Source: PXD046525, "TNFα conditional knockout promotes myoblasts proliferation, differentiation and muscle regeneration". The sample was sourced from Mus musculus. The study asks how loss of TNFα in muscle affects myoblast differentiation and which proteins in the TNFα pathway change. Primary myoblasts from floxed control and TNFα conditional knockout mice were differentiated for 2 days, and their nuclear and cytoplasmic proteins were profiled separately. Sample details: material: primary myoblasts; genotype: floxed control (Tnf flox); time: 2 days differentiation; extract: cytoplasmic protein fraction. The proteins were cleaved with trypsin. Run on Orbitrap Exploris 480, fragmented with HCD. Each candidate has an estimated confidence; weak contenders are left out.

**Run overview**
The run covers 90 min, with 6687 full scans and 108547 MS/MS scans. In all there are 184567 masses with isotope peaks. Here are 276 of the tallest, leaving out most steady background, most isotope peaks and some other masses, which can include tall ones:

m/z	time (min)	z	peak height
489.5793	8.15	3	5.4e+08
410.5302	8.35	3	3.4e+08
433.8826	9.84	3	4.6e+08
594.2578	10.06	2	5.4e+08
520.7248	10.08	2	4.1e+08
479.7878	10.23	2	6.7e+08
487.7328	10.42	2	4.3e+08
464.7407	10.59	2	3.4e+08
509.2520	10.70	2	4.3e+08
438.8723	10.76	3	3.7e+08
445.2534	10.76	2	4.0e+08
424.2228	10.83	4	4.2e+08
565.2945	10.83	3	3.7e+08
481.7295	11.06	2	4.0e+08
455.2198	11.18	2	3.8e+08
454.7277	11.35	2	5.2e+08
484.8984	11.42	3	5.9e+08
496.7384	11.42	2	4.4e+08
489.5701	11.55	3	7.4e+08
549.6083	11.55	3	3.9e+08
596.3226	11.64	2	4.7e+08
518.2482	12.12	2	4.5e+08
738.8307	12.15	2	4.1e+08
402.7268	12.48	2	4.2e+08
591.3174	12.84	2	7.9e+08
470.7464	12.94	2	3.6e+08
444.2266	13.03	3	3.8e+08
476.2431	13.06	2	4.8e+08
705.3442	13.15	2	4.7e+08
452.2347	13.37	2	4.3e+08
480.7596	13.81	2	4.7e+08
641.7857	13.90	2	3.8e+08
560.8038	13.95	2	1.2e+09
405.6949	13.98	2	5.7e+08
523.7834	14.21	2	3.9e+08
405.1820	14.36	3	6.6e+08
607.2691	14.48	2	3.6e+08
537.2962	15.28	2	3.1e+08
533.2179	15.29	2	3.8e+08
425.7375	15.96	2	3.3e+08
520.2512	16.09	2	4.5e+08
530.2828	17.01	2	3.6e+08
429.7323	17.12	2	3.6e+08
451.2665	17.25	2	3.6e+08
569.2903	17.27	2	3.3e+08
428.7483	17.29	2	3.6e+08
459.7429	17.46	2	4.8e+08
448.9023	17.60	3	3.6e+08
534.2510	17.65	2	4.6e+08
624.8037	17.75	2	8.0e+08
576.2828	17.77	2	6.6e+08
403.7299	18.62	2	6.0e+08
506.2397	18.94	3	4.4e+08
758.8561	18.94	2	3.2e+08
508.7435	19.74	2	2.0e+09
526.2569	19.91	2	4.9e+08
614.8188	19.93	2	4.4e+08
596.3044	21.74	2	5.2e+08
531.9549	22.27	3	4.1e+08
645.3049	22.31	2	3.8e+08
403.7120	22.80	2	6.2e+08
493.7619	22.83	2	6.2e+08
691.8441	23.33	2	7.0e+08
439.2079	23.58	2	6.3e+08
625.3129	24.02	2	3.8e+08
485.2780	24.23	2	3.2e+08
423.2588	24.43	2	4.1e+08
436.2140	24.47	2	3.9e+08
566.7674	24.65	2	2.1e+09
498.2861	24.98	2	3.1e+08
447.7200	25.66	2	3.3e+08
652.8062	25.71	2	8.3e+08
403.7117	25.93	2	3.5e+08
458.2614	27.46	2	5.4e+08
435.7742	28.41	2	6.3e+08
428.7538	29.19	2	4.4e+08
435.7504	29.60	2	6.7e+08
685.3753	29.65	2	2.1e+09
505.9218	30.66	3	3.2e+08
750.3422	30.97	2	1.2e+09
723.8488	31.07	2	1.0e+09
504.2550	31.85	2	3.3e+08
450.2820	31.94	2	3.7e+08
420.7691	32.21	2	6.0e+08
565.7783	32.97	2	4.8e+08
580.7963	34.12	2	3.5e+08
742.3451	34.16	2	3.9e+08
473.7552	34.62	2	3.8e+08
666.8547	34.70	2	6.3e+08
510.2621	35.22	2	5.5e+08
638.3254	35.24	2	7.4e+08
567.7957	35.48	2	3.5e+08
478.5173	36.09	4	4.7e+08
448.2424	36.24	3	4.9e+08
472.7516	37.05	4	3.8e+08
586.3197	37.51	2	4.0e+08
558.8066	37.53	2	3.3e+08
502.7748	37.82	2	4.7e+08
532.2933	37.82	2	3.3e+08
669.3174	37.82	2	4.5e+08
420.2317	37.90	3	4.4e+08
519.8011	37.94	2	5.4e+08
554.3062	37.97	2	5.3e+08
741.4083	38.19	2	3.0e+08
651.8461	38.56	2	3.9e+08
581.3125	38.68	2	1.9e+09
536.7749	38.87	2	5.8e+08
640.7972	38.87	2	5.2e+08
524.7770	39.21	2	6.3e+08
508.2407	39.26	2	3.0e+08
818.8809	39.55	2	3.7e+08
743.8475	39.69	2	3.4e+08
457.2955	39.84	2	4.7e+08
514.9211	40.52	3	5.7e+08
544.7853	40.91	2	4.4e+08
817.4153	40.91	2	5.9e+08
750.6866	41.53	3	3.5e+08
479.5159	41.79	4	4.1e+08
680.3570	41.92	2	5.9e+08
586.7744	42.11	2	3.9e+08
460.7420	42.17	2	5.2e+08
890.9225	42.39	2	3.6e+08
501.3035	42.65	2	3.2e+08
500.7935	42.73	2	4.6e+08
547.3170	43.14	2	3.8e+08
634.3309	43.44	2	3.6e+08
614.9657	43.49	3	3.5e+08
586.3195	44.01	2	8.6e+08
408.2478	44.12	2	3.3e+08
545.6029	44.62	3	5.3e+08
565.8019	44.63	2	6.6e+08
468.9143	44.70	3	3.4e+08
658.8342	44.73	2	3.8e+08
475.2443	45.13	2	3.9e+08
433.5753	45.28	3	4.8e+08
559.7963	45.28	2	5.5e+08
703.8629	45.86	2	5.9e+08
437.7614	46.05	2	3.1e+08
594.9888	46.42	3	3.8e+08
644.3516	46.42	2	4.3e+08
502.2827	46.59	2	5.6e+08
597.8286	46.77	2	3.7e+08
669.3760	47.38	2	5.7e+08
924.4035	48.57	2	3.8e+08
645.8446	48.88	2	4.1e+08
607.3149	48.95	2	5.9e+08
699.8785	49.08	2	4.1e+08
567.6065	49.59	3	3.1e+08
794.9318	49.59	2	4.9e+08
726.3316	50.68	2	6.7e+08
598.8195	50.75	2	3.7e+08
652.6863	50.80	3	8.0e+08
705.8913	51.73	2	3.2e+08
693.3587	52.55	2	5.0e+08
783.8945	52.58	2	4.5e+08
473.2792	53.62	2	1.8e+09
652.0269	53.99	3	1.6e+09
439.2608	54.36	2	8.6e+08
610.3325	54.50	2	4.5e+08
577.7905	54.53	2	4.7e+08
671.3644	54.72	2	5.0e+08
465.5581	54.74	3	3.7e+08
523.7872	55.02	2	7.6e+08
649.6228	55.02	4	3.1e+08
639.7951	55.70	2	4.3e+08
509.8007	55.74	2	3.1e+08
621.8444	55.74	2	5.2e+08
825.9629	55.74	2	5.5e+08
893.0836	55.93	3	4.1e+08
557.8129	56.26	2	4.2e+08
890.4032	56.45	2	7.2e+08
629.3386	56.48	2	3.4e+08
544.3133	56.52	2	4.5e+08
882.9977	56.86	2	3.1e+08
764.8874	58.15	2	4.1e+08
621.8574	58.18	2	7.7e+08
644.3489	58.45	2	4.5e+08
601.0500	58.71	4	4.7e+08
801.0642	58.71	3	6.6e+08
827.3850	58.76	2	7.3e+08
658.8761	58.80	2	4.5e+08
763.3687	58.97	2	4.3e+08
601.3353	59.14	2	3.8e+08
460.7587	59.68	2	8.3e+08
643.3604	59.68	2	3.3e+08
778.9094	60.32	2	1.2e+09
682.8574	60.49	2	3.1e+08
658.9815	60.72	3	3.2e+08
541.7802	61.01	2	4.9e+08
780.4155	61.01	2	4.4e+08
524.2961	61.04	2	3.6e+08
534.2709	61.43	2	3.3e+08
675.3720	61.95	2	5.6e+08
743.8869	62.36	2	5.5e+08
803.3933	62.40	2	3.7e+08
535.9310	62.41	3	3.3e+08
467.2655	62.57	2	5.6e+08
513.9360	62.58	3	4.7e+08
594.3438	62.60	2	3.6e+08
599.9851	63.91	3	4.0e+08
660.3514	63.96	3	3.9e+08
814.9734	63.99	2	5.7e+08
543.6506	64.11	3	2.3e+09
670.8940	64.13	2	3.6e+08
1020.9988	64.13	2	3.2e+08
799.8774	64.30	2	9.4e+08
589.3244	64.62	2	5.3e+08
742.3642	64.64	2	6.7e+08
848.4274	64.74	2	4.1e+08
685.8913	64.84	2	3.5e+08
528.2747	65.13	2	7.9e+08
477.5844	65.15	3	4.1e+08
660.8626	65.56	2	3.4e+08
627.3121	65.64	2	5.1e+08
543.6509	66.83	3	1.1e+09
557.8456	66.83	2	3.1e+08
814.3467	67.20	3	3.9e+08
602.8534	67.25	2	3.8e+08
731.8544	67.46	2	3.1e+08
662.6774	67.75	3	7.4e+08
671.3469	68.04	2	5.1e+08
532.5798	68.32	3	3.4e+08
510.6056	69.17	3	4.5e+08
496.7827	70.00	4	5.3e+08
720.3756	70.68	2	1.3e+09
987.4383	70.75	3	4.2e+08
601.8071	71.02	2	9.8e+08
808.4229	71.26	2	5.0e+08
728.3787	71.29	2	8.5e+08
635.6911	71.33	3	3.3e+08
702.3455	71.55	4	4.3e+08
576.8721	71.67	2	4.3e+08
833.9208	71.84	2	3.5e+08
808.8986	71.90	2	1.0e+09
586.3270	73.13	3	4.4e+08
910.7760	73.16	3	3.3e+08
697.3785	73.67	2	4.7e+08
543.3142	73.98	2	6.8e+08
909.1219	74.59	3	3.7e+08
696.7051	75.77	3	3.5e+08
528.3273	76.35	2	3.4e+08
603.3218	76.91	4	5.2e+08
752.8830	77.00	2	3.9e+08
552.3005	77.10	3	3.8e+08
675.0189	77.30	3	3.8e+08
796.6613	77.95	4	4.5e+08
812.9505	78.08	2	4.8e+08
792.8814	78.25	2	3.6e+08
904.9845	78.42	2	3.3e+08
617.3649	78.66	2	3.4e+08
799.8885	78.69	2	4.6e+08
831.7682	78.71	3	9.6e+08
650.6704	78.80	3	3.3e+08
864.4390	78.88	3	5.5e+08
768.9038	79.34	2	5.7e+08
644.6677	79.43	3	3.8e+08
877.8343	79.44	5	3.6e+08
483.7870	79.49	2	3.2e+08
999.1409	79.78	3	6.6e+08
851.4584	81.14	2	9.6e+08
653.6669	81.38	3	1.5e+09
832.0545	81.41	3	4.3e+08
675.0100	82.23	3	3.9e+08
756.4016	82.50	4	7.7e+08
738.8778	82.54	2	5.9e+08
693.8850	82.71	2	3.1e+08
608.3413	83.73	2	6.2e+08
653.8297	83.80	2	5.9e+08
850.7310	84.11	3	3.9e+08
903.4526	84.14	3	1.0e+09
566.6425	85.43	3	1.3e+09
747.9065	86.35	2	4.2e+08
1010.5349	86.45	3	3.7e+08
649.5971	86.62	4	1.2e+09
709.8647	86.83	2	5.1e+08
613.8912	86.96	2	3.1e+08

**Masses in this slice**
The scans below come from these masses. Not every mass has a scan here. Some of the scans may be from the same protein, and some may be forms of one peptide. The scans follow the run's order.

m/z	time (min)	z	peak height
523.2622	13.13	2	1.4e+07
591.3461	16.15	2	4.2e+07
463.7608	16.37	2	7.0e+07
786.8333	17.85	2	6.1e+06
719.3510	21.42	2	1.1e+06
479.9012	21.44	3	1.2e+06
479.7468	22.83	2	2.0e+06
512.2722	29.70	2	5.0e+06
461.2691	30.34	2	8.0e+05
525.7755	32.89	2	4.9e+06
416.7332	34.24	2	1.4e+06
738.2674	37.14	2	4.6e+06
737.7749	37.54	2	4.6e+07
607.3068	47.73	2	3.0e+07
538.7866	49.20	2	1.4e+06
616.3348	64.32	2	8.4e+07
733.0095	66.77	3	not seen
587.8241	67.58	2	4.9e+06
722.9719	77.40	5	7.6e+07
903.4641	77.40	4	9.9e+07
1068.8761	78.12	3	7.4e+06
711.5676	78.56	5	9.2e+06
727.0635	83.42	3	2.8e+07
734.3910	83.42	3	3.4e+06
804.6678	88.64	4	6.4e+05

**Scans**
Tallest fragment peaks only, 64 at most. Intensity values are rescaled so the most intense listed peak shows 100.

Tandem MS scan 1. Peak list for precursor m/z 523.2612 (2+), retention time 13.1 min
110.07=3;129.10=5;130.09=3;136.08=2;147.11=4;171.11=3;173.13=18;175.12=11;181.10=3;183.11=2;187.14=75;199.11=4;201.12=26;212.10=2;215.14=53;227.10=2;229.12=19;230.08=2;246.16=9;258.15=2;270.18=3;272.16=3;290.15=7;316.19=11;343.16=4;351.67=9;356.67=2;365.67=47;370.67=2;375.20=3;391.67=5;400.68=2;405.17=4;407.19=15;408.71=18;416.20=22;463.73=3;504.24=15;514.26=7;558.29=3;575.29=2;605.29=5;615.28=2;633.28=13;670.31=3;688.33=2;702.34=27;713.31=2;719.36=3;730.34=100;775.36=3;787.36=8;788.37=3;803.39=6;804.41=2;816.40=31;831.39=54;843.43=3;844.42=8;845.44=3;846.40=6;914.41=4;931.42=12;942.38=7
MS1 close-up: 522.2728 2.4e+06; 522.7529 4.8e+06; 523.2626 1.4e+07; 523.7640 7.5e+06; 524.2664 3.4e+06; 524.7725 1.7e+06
Labelled peaks: y1 175.12, y2 246.16, y3 375.20, y4 504.24, y5 633.28, y6 730.34, y6(2+) 365.67, y7 831.39, y7(2+) 416.20, b2 215.14, b3 316.19, y5-18 615.28, y6-17 713.31, y6-18(2+) 356.67, y7-18(2+) 407.19, y8-18(2+) 463.73, a2 187.14, prec-18(2+) 514.26, int(TP-28) 171.11, int(TP-18) 181.10, int(TP) 199.11, int(PE) 227.10
Sequence: TLTPEEEAR 99%

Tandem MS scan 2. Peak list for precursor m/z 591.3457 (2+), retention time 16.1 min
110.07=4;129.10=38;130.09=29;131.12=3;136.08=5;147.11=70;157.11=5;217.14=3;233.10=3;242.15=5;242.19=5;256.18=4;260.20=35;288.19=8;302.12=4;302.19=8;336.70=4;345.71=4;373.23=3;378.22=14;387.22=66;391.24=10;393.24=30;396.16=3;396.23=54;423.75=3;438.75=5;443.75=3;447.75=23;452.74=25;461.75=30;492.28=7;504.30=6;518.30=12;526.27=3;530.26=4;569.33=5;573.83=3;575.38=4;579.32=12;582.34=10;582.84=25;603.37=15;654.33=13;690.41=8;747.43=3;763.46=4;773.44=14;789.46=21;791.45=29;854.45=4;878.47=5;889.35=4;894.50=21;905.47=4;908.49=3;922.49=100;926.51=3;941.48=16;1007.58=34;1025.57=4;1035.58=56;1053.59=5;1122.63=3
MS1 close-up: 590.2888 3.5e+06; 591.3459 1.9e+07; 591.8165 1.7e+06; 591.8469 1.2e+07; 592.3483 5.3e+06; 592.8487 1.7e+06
Labelled peaks: y1 147.11, y2 260.20, y3 391.24, y4 492.28, y5 579.32, y7 789.46, y8 926.51, b2 256.18, b3 393.24, b5 603.37, b5(2+) 302.19, b6 690.41, b6(2+) 345.71, b7 791.45, b7(2+) 396.23, b8 922.49, b8(2+) 461.75, b9 1035.58, b9(2+) 518.30, y1-18 129.10, y1-17 130.09, y2-18 242.19, y3-18 373.23, b6-18(2+) 336.70, b7-18 773.44, b7-18(2+) 387.22, b8-17 905.47, b8-18(2+) 452.74, a5 575.38, a7 763.46, a8 894.50, a9 1007.58, prec-18(2+) 582.34, prec-17(2+) 582.84, int(TM) 233.10, int(PISTM) 530.26, imm H 110.07
Sequence: RVHPISTMIK 99%

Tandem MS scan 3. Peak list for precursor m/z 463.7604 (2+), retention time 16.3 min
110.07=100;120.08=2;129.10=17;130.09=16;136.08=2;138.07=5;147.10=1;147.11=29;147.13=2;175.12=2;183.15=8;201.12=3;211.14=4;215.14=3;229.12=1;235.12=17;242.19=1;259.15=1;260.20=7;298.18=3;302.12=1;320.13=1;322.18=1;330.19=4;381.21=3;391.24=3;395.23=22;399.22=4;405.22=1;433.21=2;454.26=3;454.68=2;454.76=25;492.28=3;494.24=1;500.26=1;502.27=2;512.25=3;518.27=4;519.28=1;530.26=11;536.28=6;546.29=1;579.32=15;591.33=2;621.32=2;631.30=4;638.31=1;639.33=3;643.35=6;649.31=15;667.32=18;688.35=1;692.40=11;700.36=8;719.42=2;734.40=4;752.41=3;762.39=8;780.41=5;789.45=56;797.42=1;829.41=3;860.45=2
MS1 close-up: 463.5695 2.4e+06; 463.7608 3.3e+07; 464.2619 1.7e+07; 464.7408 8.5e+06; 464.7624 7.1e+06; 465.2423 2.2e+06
Relative to scan 2, the neutral mass is about 255.17 Da lighter. The peaks in common include that scan's y1, y2, y3, y4, y5 and y7. Moved by the same mass: scan 2's b7 to 536.28 (b5 here), b8 to 667.32 (b6 here), b9 to 780.41 (b7 here).
Labelled peaks: y1 147.11, y2 260.20, y3 391.24, y4 492.28, y5 579.32, y6 692.40, y7 789.45, y7(2+) 395.23, b2 235.12, b5 536.28, b6 667.32, b7 780.41, y1-18 129.10, y1-17 130.09, y2-18 242.19, b3-18 330.19, b5-18 518.27, b6-18 649.31, b7-18 762.39, a6 639.33, a7 752.41, prec-18(2+) 454.76, int(PI-28) 183.15, int(IS) 201.12, int(PI) 211.14, int(PIS) 298.18, int(STM-18) 302.12, int(STM) 320.13, int(PIST) 399.22, int(ISTM) 433.21, int(PISTM) 530.26, int(PISTMI) 643.35, imm H 110.07
Sequence: HPISTMIK 99%

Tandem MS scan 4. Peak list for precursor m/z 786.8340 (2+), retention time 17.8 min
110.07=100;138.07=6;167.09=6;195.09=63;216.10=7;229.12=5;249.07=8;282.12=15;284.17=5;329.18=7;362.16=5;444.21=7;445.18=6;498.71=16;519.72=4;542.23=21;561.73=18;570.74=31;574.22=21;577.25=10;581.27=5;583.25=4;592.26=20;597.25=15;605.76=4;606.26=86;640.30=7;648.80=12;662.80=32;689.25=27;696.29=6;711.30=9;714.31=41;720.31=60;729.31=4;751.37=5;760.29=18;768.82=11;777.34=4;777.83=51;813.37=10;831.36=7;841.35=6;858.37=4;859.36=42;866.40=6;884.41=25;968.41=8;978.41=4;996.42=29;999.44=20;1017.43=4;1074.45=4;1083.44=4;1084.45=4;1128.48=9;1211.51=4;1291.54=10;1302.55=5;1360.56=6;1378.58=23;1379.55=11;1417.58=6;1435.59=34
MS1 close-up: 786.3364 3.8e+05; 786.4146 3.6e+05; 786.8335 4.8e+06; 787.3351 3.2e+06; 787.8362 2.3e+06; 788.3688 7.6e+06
Labelled peaks: y2 249.07, y3 362.16, y6 577.25, y7 714.31, y8 813.37, y9 884.41, y10 999.44, y11 1128.48, y12 1291.54, y13 1378.58, y14 1435.59, b2 195.09, b3 282.12, b4 445.18, b5 574.22, b6 689.25, b7 760.29, b8 859.36, b9 996.42, b9(2+) 498.71, b10 1083.44, b10(2+) 542.23, b11(2+) 570.74, b12 1211.51, b12(2+) 606.26, b13(2+) 662.80, b14(2+) 720.31, y7-18 696.29, y9-18 866.40, y13-18 1360.56, y14-18 1417.58, b8-18 841.35, b9-18 978.41, b11-18(2+) 561.73, b12-18(2+) 597.25, b14-18(2+) 711.30, a2 167.09, a8 831.36, prec-18(2+) 777.83, int(SGA) 216.10, int(LD) 229.12, int(SGAL) 329.18, imm H 110.07, b10+i 1084.45
Sequence: HGSYEN(deam)AVHSGALDD 99%

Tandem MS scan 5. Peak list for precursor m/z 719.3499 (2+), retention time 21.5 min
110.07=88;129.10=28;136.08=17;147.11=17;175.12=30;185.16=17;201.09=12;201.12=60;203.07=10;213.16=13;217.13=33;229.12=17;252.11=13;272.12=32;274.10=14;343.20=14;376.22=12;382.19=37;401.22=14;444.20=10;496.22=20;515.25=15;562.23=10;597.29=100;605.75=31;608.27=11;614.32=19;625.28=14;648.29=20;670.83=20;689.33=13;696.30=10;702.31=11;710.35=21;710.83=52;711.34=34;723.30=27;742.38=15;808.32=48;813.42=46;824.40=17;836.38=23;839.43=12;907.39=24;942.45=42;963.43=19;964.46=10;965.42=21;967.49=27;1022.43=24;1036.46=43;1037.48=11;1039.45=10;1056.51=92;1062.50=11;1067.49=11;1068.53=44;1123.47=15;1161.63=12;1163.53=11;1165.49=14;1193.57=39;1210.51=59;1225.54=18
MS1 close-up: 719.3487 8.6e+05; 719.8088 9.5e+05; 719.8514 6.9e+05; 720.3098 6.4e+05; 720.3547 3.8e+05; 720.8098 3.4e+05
Labelled peaks: y1 175.12, y3 401.22, y4 515.25, y5 614.32, y6 742.38, y7 813.42, y8 942.45, y9 1056.51, y10 1193.57, y10(2+) 597.29, y11(2+) 670.83, b3 382.19, b4 496.22, b5 625.28, b6 696.30, b9 1037.48, a2 217.13, prec-18(2+) 710.35, prec-17(2+) 710.83, int(EA) 201.09, int(HN) 252.11, imm H 110.07
Sequence: (+26)-AFHNEAQVNPER 85%; or something unlisted 15%

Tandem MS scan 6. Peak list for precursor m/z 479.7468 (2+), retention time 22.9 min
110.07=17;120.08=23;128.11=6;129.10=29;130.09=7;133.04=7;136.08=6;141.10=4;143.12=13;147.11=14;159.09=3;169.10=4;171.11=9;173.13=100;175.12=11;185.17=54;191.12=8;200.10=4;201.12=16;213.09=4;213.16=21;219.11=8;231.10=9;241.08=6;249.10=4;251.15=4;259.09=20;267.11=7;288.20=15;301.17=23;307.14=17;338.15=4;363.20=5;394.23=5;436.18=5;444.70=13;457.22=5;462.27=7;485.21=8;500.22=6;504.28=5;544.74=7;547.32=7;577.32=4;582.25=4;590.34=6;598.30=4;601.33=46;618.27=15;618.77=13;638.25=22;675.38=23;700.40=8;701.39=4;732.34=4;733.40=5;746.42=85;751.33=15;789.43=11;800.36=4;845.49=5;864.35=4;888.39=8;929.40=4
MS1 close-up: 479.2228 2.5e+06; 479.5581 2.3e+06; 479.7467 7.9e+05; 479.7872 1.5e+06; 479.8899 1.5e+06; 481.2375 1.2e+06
Labelled peaks: y1 175.12, y2 288.20, y4 504.28, y5 601.33, y5(2+) 301.17, y6 700.40, b2 259.09, b2-18 241.08, a2 231.10
Sequence: EEVPTDLR 98%

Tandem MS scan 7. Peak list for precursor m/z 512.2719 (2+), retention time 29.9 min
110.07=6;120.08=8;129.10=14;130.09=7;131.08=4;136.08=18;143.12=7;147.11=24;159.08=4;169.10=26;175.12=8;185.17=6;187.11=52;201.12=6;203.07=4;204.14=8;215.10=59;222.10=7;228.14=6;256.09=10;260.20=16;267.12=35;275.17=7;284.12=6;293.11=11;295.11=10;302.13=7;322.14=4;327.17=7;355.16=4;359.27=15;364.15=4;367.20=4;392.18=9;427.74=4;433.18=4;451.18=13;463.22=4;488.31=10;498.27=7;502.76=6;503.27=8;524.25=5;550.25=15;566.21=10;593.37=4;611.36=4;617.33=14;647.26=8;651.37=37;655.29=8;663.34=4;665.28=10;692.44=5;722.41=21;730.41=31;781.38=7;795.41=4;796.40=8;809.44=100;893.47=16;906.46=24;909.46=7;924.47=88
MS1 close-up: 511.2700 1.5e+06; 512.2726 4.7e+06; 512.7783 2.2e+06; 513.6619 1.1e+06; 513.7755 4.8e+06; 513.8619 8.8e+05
Labelled peaks: y1 147.11, y2 260.20, y3 359.27, y4 488.31, y5 651.37, y6 722.41, y7 809.44, y8 924.47, b2 215.10, b3 302.13, b6 665.28, y1-18 129.10, y1-17 130.09, y8-18 906.46, b3-18 284.12, b4-18 355.16, b6-18 647.26, a2 187.11, prec-18(2+) 503.27, int(SA-28) 131.08, int(SA) 159.08, int(DS) 203.07, int(YE) 293.11, int(SAY) 322.14, int(AYE) 364.15, int(YEV) 392.18, int(SAYE) 451.18, int(AYEV) 463.22, imm Y 136.08
Sequence: VDSAYEVIK 99%

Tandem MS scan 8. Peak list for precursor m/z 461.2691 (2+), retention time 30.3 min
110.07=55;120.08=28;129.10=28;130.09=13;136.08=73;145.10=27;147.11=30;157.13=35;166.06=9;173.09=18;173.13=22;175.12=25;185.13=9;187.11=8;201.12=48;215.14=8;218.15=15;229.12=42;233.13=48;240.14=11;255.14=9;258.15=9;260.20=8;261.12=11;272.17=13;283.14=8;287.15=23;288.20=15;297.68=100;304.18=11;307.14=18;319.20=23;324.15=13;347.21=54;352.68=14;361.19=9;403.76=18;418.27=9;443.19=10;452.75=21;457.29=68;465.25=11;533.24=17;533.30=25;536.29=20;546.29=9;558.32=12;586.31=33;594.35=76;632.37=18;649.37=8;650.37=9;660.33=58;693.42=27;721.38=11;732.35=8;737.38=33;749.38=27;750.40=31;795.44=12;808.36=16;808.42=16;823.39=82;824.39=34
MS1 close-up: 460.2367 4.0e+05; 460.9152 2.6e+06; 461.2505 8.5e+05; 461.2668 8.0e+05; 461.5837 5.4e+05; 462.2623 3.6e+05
Labelled peaks: y1 175.12, y2 272.17, y4 457.29, y5 594.35, y5(2+) 297.68, y6 693.42, y6(2+) 347.21, y7(2+) 403.76, b2 229.12, b4 465.25, b4(2+) 233.13, b6 650.37, y2-17 255.14, a2 201.12, prec-17(2+) 452.75, imm H 110.07
Sequence: DLVHGKPR 99%

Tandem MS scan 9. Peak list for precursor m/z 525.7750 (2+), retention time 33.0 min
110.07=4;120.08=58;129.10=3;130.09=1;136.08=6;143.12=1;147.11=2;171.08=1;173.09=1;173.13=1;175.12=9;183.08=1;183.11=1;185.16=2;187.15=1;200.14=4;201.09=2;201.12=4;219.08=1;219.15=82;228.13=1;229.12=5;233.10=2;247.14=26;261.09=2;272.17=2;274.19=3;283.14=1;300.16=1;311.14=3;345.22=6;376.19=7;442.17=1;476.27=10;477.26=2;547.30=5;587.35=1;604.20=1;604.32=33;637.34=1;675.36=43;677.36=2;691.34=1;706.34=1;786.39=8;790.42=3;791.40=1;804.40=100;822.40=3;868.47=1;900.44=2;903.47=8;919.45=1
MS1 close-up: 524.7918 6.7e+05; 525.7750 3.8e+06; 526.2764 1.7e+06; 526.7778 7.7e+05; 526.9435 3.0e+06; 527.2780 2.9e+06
Labelled peaks: y1 175.12, y2 274.19, y3 345.22, y4 476.27, y5 547.30, y6 604.32, y7 675.36, y8 804.40, y9 903.47, b2 247.14, b3 376.19, y8-18 786.39, a2 219.15, int(EA-28) 173.09, int(EA-18) 183.08, int(EA) 201.09, int(VE-28) 201.12, int(VE) 229.12, int(VEA) 300.16, imm F 120.08
Sequence: FVEAGAMAVR 99%

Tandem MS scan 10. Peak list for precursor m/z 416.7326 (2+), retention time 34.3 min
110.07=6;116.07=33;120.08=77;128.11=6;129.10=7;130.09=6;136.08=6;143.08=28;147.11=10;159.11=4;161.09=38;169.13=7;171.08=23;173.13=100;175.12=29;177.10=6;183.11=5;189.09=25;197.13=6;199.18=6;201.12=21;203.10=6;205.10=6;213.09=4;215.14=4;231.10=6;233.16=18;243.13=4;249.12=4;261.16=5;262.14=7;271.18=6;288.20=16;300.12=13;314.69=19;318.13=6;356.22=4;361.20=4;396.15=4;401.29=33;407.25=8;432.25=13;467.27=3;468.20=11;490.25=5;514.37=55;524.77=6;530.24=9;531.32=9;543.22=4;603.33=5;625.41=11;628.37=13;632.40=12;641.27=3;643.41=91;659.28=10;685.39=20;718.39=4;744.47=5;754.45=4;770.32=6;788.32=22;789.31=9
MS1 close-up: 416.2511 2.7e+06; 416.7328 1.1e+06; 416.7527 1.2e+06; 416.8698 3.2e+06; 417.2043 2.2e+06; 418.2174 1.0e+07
Labelled peaks: y1 147.11, y2 262.14, y4 432.25, y5 531.32, y6 628.37, y6(2+) 314.69, y7 685.39, b2 205.10, y1-18 129.10, y1-17 130.09, a2 177.10, imm F 120.08
Sequence: FGPVGLDK 90%

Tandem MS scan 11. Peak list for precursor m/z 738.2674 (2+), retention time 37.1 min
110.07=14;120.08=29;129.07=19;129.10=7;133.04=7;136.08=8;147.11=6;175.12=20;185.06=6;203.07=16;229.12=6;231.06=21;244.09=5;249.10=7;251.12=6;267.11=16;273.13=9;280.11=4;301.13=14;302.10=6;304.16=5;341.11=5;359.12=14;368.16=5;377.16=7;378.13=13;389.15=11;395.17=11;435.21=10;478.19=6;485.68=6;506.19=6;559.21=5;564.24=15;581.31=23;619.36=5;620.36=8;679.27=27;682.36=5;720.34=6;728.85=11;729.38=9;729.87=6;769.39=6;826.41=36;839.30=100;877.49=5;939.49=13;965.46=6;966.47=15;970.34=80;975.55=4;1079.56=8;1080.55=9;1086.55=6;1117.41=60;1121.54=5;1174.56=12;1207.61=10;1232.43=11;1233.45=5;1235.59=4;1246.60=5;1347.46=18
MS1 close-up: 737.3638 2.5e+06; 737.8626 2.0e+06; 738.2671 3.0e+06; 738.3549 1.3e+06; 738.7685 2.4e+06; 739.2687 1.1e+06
Labelled peaks: y1 175.12, y2 304.16, y3 435.21, y4 564.24, y5 679.27, y6 839.30, y7 970.34, y7(2+) 485.68, y8 1117.41, y8(2+) 559.21, y9 1232.43, y10 1347.46, b2 129.07, b3 244.09, b4 359.12, b5 506.19, b4-18 341.11, a5 478.19, int(N(deam)D-28) 203.07, int(N(deam)D) 231.06, int(AN(deam)D) 302.10, imm F 120.08, imm C(cam) 133.04
Sequence: GAN(deam)DFMC(cam)DEMER 99%

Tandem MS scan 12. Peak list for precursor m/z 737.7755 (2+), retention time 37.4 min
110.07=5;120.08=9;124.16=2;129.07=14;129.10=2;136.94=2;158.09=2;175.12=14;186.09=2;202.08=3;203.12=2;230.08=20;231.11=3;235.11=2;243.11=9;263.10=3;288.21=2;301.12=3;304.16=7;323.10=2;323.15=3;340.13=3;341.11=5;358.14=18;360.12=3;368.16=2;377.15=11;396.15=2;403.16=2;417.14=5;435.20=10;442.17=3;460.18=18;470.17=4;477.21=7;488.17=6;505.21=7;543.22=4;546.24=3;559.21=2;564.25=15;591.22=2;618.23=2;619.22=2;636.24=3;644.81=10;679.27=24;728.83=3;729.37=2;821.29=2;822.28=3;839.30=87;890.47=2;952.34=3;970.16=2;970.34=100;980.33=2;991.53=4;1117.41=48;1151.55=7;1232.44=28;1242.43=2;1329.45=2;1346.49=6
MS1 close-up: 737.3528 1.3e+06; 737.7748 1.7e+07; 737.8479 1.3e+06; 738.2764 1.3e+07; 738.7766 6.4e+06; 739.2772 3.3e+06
Compared with scan 11, this peptide measures about 0.98 Da lighter. Shared peaks include scan 11's y3, y4, y5, y6, y7, y8, y8(2+) and y9. Shifted by that mass: scan 11's b3 to 243.11, b4 to 358.14, b5 to 505.21, y10 to 1346.49.
Labelled peaks: y1 175.12, y2 304.16, y3 435.20, y4 564.25, y5 679.27, y6 839.30, y7 970.34, y8 1117.41, y8(2+) 559.21, y9 1232.44, y10 1346.49, b2 129.07, b3 243.11, b4 358.14, b5 505.21, b6 636.24, y1-17 158.09, y4-18 546.24, y6-18 821.29, y6-17 822.28, y7-18 952.34, y10-17 1329.45, b4-18 340.13, b4-17 341.11, b5-17 488.17, b6-18 618.23, b6-17 619.22, a5 477.21, int(AN) 186.09, int(ND-28) 202.08, int(ND) 230.08, int(DF-28) 235.11, int(DF) 263.10, int(NDF) 377.15, imm F 120.08
Sequence: GANDFMC(cam)DEMER 99%

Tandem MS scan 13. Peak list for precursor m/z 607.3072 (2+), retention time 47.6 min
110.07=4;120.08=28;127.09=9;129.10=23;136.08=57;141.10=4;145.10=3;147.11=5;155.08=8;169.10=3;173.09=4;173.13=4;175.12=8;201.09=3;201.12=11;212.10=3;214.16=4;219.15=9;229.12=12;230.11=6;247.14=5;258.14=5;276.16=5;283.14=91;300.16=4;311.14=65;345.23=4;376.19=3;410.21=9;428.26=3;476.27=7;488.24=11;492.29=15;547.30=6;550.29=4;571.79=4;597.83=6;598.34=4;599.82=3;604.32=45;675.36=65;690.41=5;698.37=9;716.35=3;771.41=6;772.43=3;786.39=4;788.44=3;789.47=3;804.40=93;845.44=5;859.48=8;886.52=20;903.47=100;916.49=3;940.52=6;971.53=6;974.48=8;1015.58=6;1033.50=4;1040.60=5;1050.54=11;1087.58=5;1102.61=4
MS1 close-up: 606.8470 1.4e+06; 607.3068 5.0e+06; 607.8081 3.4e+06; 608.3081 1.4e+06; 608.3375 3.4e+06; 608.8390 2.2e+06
Compared with scan 9, the neutral mass is about 163.06 Da heavier. Shared peaks include that scan's y1, y3, y4, y5, y6, y7, y8 and y9. Shifted by that mass: scan 9's b2 to 410.21 (b3 here).
Labelled peaks: y1 175.12, y3 345.23, y4 476.27, y5 547.30, y6 604.32, y7 675.36, y8 804.40, y9 903.47, y10 1050.54, b2 311.14, b3 410.21, y8-18 786.39, a2 283.14, int(EA-28) 173.09, int(EA) 201.09, int(VE-28) 201.12, int(FV-28) 219.15, int(VE) 229.12, int(FV) 247.14, int(VEA) 300.16, int(FVE) 376.19, imm F 120.08, imm Y 136.08
Sequence: YFVEAGAMAVR 99%

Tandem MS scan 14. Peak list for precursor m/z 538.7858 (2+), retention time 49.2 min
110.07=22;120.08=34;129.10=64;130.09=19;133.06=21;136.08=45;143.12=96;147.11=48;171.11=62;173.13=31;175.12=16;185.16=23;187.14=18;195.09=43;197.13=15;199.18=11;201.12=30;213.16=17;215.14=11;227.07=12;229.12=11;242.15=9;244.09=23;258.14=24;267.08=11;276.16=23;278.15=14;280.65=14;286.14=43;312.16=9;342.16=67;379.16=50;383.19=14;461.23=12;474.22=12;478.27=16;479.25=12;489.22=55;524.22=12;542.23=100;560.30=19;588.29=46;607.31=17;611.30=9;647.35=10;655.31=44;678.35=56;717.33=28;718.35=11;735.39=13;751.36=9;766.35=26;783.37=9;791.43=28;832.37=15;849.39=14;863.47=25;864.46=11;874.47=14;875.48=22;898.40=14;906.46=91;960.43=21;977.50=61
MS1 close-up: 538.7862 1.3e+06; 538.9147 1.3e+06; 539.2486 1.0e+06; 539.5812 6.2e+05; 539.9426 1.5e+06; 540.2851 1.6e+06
Labelled peaks: y1 147.11, y2 278.15, y4 478.27, y5 607.31, y6 678.35, y7 791.43, y8 906.46, y9 977.50, b2 171.11, b3 286.14, y1-18 129.10, y1-17 130.09, a2 143.12, a3 258.14
Sequence: VADLAESIMK 99%

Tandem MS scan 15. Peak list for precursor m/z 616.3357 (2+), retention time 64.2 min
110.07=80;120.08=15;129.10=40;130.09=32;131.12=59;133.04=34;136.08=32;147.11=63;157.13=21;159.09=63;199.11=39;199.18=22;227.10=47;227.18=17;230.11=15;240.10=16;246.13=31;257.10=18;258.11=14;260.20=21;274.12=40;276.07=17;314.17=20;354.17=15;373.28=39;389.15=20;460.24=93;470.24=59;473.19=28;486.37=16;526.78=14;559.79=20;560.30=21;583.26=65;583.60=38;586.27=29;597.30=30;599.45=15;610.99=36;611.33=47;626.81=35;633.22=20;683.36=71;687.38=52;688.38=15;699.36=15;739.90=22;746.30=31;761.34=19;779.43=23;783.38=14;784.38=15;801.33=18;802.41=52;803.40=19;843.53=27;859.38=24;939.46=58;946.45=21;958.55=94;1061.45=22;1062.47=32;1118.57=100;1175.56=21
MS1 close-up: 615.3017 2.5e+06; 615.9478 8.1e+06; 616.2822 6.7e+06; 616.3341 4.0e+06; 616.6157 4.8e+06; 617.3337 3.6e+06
Labelled peaks: y1 147.11, y2 260.20, y3 373.28, y4 486.37, y5 599.45, y7 843.53, y8 958.55, y9 1118.57, y9(2+) 559.79, b2 274.12, b3 389.15, b5 633.22, b6 746.30, b7 859.38, y1-18 129.10, y1-17 130.09, a2 246.13, int(DDEL) 473.19, imm C(cam) 133.04, y9(2+)+i 560.30
Sequence: IC(cam)DDELILIK 99%
Probably co-isolated: VPEWC(cam)LDYWHPSEK (3+, m/z 615.95): y4 460.24, y5 597.30, y6 783.38, y7 946.45

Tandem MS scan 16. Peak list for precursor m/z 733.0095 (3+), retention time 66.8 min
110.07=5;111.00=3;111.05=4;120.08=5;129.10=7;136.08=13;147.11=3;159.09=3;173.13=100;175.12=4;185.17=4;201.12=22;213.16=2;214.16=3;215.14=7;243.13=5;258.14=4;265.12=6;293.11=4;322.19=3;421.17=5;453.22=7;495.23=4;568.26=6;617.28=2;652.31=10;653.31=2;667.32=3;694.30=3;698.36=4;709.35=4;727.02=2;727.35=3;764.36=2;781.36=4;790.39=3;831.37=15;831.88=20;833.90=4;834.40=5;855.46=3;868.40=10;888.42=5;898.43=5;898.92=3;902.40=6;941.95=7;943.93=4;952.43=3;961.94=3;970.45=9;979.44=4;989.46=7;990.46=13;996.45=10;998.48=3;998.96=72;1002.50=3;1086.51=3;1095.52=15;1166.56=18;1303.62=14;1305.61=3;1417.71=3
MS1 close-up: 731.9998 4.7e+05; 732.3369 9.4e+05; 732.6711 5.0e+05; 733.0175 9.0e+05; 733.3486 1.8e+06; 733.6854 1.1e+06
Labelled peaks: y1 175.12, y2 322.19, y3 453.22, y4 568.26, y5 667.32, y6 781.36, y7 868.40, y8 996.45, y9 1095.52, y10 1166.56, y11 1303.62, y11(2+) 652.31, y13(2+) 790.39, y14(2+) 833.90, y15(2+) 898.43, y16(2+) 941.95, y17(2+) 970.45, y18(2+) 998.96, b2 201.12, b3 258.14, y17-17(2+) 961.94, a2 173.13, imm H 110.07, imm F 120.08, imm Y 136.08, y14(2+)+i 834.40
Sequence: SLGGSESYLHAVQSNVDMFR 90%

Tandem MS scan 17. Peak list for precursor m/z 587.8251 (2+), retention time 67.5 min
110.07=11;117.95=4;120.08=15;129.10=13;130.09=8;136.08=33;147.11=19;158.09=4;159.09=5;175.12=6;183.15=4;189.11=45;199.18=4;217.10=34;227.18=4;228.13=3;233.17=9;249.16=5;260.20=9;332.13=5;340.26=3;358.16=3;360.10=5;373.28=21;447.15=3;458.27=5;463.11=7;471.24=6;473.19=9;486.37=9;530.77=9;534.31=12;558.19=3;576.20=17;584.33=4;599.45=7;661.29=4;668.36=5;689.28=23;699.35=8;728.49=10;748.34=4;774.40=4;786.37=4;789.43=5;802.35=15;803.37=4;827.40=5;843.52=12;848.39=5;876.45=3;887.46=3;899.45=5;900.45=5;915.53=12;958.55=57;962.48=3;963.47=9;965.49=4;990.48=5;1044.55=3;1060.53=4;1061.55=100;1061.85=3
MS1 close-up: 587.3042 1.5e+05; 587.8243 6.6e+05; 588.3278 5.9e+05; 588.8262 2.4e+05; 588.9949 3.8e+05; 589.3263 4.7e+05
Relative to scan 15, the neutral mass is about 57.02 Da lighter. Shared peaks include scan 15's y1, y2, y3, y4, y5, y7 and y8. Moved by the same mass: scan 15's b2 to 217.10, b3 to 332.13, b5 to 576.20, b6 to 689.28, y9 to 1061.55.
Labelled peaks: y1 147.11, y2 260.20, y3 373.28, y4 486.37, y5 599.45, y6 728.49, y7 843.52, y8 958.55, y9 1061.55, b2 217.10, b3 332.13, b4 447.15, b5 576.20, b6 689.28, y1-18 129.10, y1-17 130.09, b5-18 558.19, a2 189.11, a6 661.29, int(LI-28) 199.18, int(LI) 227.18, int(LIL) 340.26, int(DEL) 358.16, int(DDE) 360.10, int(CDDE) 463.11, int(DELI) 471.24, int(DDEL) 473.19
Sequence: ICDDELILIK 99%

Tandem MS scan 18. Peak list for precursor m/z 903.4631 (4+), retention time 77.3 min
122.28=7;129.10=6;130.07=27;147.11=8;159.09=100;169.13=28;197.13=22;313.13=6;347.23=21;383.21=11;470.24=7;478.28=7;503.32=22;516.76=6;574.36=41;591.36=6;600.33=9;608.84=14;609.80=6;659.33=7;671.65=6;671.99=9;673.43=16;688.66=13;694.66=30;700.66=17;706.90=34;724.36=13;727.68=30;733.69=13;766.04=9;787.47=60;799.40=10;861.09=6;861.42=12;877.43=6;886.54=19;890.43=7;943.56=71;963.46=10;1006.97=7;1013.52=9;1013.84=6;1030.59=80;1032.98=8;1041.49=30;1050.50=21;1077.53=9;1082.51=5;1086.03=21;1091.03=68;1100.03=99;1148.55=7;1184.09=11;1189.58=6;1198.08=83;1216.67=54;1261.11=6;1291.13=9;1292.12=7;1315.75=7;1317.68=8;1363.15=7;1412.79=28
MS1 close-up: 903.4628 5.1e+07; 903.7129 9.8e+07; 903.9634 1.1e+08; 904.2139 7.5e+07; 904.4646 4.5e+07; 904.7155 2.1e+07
Labelled peaks: y1 147.11, y3 347.23, y5 503.32, y6 574.36, y7 673.43, y8 787.47, y9 886.54, y10 943.56, y11 1030.59, y12 1216.67, y12(2+) 608.84, y13 1315.75, y14 1412.79, y14(2+) 706.90, b5 478.28, b6 591.36, b10(2+) 516.76, b11(2+) 609.80, b12(2+) 659.33, b16(2+) 877.43, b18(2+) 963.46, b19(2+) 1006.97, b19(3+) 671.65, b20(2+) 1050.50, b20(3+) 700.66, b21(2+) 1100.03, b21(3+) 733.69, b22(2+) 1148.55, b22(3+) 766.04, b23(2+) 1198.08, b24(2+) 1291.13, b26(2+) 1363.15, y1-18 129.10, y12-17(2+) 600.33, b20-18(2+) 1041.49, b21-18(2+) 1091.03, int(VP-28) 169.13, int(VP) 197.13, int(PVW) 383.21, int(PVWS) 470.24, imm W 159.09, b19(3+)+i 671.99
Sequence: LGVHALSC(cam)HGWVLGEHGDSSVPVWSGVNVAGVSLK 99%

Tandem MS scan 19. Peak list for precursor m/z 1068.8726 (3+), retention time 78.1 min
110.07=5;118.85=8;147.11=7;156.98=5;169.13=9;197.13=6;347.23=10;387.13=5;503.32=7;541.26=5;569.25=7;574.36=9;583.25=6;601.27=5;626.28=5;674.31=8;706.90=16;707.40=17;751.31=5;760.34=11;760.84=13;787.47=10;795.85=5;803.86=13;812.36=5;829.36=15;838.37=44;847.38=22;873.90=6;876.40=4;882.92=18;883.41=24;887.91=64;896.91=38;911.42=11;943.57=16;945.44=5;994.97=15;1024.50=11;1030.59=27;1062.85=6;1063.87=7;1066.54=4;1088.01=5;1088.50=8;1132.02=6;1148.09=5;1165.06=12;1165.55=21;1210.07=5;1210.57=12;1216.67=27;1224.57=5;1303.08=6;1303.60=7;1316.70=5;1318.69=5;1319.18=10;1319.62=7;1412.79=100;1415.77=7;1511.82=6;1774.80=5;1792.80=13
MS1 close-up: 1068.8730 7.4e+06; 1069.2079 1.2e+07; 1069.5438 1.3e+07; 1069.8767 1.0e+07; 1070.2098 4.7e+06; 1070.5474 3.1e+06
Compared with scan 18, the neutral mass is about 406.23 Da lighter. The peaks in common include that scan's y5, y6, y8, y10, y11, y12, y14 and y14(2+). Shifted by that mass, divided by the ion's charge: that scan's b16(2+) to 674.31 (b12(2+) here), b18(2+) to 760.34 (b14(2+) here), b19(2+) to 803.86 (b15(2+) here), b20(2+) to 847.38 (b16(2+) here), b21(2+) to 896.91 (b17(2+) here).
Labelled peaks: y1 147.11, y3 347.23, y5 503.32, y6 574.36, y8 787.47, y10 943.57, y11 1030.59, y12 1216.67, y14 1412.79, y14(2+) 706.90, y26(2+) 1318.69, b5 569.25, b6 626.28, b7 812.36, b8 911.42, b9 1024.50, b10(2+) 541.26, b11 1210.57, b12(2+) 674.31, b14(2+) 760.34, b15(2+) 803.86, b16(2+) 847.38, b17 1792.80, b17(2+) 896.91, b18(2+) 945.44, b19(2+) 994.97, b20(2+) 1088.01, b16-18(2+) 838.37, b17-18 1774.80, b17-18(2+) 887.91, prec-18(3+) 1062.85, int(VP-28) 169.13, int(VP) 197.13, imm H 110.07, y14(2+)+i 707.40, b14(2+)+i 760.84, b20(2+)+i 1088.50
Sequence: ALSC(cam)HGWVLGEHGDSSVPVWSGVNVAGVSLK 99%

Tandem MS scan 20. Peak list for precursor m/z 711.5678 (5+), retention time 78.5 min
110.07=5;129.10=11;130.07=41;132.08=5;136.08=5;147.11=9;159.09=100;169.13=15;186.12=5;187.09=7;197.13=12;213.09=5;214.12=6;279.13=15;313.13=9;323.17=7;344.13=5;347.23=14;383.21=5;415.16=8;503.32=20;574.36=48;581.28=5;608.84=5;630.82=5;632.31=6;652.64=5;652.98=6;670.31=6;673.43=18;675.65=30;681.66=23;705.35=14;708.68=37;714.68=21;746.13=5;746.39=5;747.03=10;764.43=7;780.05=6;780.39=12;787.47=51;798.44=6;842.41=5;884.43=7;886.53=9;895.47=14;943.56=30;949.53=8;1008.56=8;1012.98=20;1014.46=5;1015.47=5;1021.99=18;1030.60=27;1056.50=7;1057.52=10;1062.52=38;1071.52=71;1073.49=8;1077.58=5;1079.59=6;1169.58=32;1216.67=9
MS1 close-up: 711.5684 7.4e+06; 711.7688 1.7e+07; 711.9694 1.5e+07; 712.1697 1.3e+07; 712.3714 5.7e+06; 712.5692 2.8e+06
Compared with scan 18, the neutral mass is about 57.02 Da lighter. Recurring here: scan 18's y6, y7, y8, y9, y10, y11, y12 and y12(2+). Shifted by that mass, divided by the ion's charge: that scan's b11(2+) to 581.28, b12(2+) to 630.82, b19(3+) to 652.64, b20(2+) to 1021.99, b20(3+) to 681.66.
Labelled peaks: y1 147.11, y3 347.23, y5 503.32, y6 574.36, y7 673.43, y8 787.47, y9 886.53, y10 943.56, y11 1030.60, y12 1216.67, y12(2+) 608.84, b11(2+) 581.28, b12(2+) 630.82, b15(2+) 780.39, b19(3+) 652.64, b20(2+) 1021.99, b20(3+) 681.66, b21(2+) 1071.52, b21(3+) 714.68, b22(3+) 747.03, b23(2+) 1169.58, b23(3+) 780.05, y1-18 129.10, b20-18(2+) 1012.98, b21-18(2+) 1062.52, int(VP-28) 169.13, int(VN-28) 186.12, int(VP) 197.13, int(VN) 214.12, int(PVW) 383.21, imm H 110.07, imm W 159.09, b19(3+)+i 652.98
Sequence: LGVHALSCHGWVLGEHGDSSVPVWSGVNVAGVSLK 99%

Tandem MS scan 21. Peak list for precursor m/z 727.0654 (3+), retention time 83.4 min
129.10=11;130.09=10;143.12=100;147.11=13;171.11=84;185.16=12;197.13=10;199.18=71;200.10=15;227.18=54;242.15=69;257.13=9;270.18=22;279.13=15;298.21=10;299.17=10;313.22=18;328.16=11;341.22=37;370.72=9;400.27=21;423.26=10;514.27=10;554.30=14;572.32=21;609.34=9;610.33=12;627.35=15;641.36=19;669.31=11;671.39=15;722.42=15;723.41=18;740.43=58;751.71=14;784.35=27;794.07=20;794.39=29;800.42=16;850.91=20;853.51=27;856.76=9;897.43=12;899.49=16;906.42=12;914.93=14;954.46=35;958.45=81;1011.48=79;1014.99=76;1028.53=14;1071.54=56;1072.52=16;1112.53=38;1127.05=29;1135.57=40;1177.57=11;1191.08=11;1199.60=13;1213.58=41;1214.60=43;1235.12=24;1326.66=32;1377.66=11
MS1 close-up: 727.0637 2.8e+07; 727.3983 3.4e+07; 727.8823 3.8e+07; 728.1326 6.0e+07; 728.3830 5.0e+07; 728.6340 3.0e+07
Labelled peaks: y1 147.11, y3 423.26, y4 554.30, y6 784.35, y8 954.46, y9 1011.48, y10 1112.53, y11 1213.58, y12 1326.66, b2 227.18, b3 298.21, b7 641.36, b8 740.43, b9 853.51, y1-18 129.10, y1-17 130.09, b8-18 722.42, b8-17 723.41, a2 199.18
Sequence: ILATGANVILTTGGIDDMYLK 99%
Probably co-isolated: AVAVVAQQLLSQGEHYWEVEVGDKPR (4+, m/z 727.88): b2 171.11, b3 242.15, b4 341.22, y3 400.27, y5 572.32, y6 671.39, y7 800.42, y8 899.49

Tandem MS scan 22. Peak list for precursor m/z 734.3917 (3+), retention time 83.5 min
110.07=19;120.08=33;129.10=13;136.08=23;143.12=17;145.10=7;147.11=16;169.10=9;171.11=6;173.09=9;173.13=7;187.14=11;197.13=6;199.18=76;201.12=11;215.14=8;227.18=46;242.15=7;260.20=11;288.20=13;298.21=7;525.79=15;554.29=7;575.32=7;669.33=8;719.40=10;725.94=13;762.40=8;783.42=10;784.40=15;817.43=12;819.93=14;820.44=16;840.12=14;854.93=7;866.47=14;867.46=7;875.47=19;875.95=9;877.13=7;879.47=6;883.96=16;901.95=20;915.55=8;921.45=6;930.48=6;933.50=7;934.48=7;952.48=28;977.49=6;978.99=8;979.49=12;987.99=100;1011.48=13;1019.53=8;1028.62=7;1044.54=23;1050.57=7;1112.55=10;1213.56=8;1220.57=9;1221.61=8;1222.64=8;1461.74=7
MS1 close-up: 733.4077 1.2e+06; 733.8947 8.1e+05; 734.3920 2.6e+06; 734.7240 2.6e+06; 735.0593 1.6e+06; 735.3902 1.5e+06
Labelled peaks: none made
Sequence: none found

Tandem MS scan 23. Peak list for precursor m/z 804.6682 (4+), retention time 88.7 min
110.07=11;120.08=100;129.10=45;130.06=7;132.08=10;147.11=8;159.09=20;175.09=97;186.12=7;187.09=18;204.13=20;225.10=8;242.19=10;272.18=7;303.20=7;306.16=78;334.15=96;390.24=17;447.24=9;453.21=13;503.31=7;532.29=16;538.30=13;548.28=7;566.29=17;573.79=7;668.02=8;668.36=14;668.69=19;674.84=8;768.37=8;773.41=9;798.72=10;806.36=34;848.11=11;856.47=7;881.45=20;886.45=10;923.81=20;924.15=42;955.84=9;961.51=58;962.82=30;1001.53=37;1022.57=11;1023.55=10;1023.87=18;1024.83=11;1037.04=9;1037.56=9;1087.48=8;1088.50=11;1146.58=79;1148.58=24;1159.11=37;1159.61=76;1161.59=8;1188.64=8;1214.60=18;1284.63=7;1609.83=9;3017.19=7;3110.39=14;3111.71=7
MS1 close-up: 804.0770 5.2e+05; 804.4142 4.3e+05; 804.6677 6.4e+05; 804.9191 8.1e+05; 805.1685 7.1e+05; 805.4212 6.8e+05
Labelled peaks: y1 147.11, y2 204.13, y3 303.20, y4 390.24, y5 503.31, y11 1146.58, y11(2+) 573.79, y18(2+) 1001.53, y18(3+) 668.02, y19(2+) 1037.04, y21(2+) 1159.11, y25(3+) 923.81, y26(3+) 961.51, b2 334.15, b3 447.24, b10 1214.60, b27(3+) 1023.87, y1-18 129.10, y2-18 186.12, b20-17(2+) 1161.59, a2 306.16, int(SH) 225.10, int(LK) 242.19, int(LDSH) 453.21, imm H 110.07, imm F 120.08, imm W 159.09, y18(3+)+i 668.36, y18(3+)+2i 668.69, y25(3+)+i 924.15, y21(2+)+i 1159.61
Sequence: FWILDSHPFAPPIC(cam)FLKPTANMEISVGK 90%

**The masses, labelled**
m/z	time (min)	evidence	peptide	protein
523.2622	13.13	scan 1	TLTPEEEAR	Ldha
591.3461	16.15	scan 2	RVHPISTMIK	Ldha
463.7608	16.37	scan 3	HPISTMIK	Ldha
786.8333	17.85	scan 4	HGSYEN(deam)AVHSGALDD	Tcp1
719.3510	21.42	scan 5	(+26)-AFHNEAQVNPER	Tcp1
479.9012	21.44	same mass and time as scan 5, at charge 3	(+26)-AFHNEAQVNPER	Tcp1
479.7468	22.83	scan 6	EEVPTDLR	Bsdc1
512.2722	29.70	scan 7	VDSAYEVIK	Ldha (or a close relative)
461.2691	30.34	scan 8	DLVHGKPR	Tcp1
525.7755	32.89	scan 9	FVEAGAMAVR	Tcp1
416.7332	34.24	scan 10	FGPVGLDK	Tcp1
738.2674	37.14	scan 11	GAN(deam)DFMC(cam)DEMER	Tcp1
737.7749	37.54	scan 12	GANDFMC(cam)DEMER	Tcp1
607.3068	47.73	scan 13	YFVEAGAMAVR	Tcp1
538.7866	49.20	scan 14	VADLAESIMK	Ldha
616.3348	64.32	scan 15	IC(cam)DDELILIK	Tcp1
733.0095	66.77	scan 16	SLGGSESYLHAVQSNVDMFR	Uevld
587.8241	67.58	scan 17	ICDDELILIK	Tcp1
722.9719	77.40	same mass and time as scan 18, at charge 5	LGVHALSC(cam)HGWVLGEHGDSSVPVWSGVNVAGVSLK	Ldha
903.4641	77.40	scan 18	LGVHALSC(cam)HGWVLGEHGDSSVPVWSGVNVAGVSLK	Ldha
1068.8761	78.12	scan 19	ALSC(cam)HGWVLGEHGDSSVPVWSGVNVAGVSLK	Ldha
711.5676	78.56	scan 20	LGVHALSCHGWVLGEHGDSSVPVWSGVNVAGVSLK	Ldha
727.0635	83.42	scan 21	ILATGANVILTTGGIDDMYLK	Tcp1
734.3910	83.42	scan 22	unknown	-
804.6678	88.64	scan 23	FWILDSHPFAPPIC(cam)FLKPTANMEISVGK	Uevld

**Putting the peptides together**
- Scans 1, 2, 3, 7, 14, 18, 19 and 20: 7 peptides of L-lactate dehydrogenase A chain (Ldha, P06151). These scans cover residues 178-212, 235-243, 256-265, 269-278 and 307-315 of its 332 residues. 1 of the peptides could also come from a close relative.
- Scans 4, 5, 8, 9, 10, 11, 12, 13, 15, 17 and 21: 9 peptides of T-complex protein 1 subunit alpha (Tcp1, P11983). These scans cover residues 36-43, 278-309, 356-365, 379-390, 469-480, 489-496 and 542-556 of its 556 residues.
- Scans 16 and 23: 2 peptides of Ubiquitin-conjugating enzyme E2 variant 3 (Uevld, Q3U1V6). These scans cover residues 74-101 and 255-274 of its 471 residues.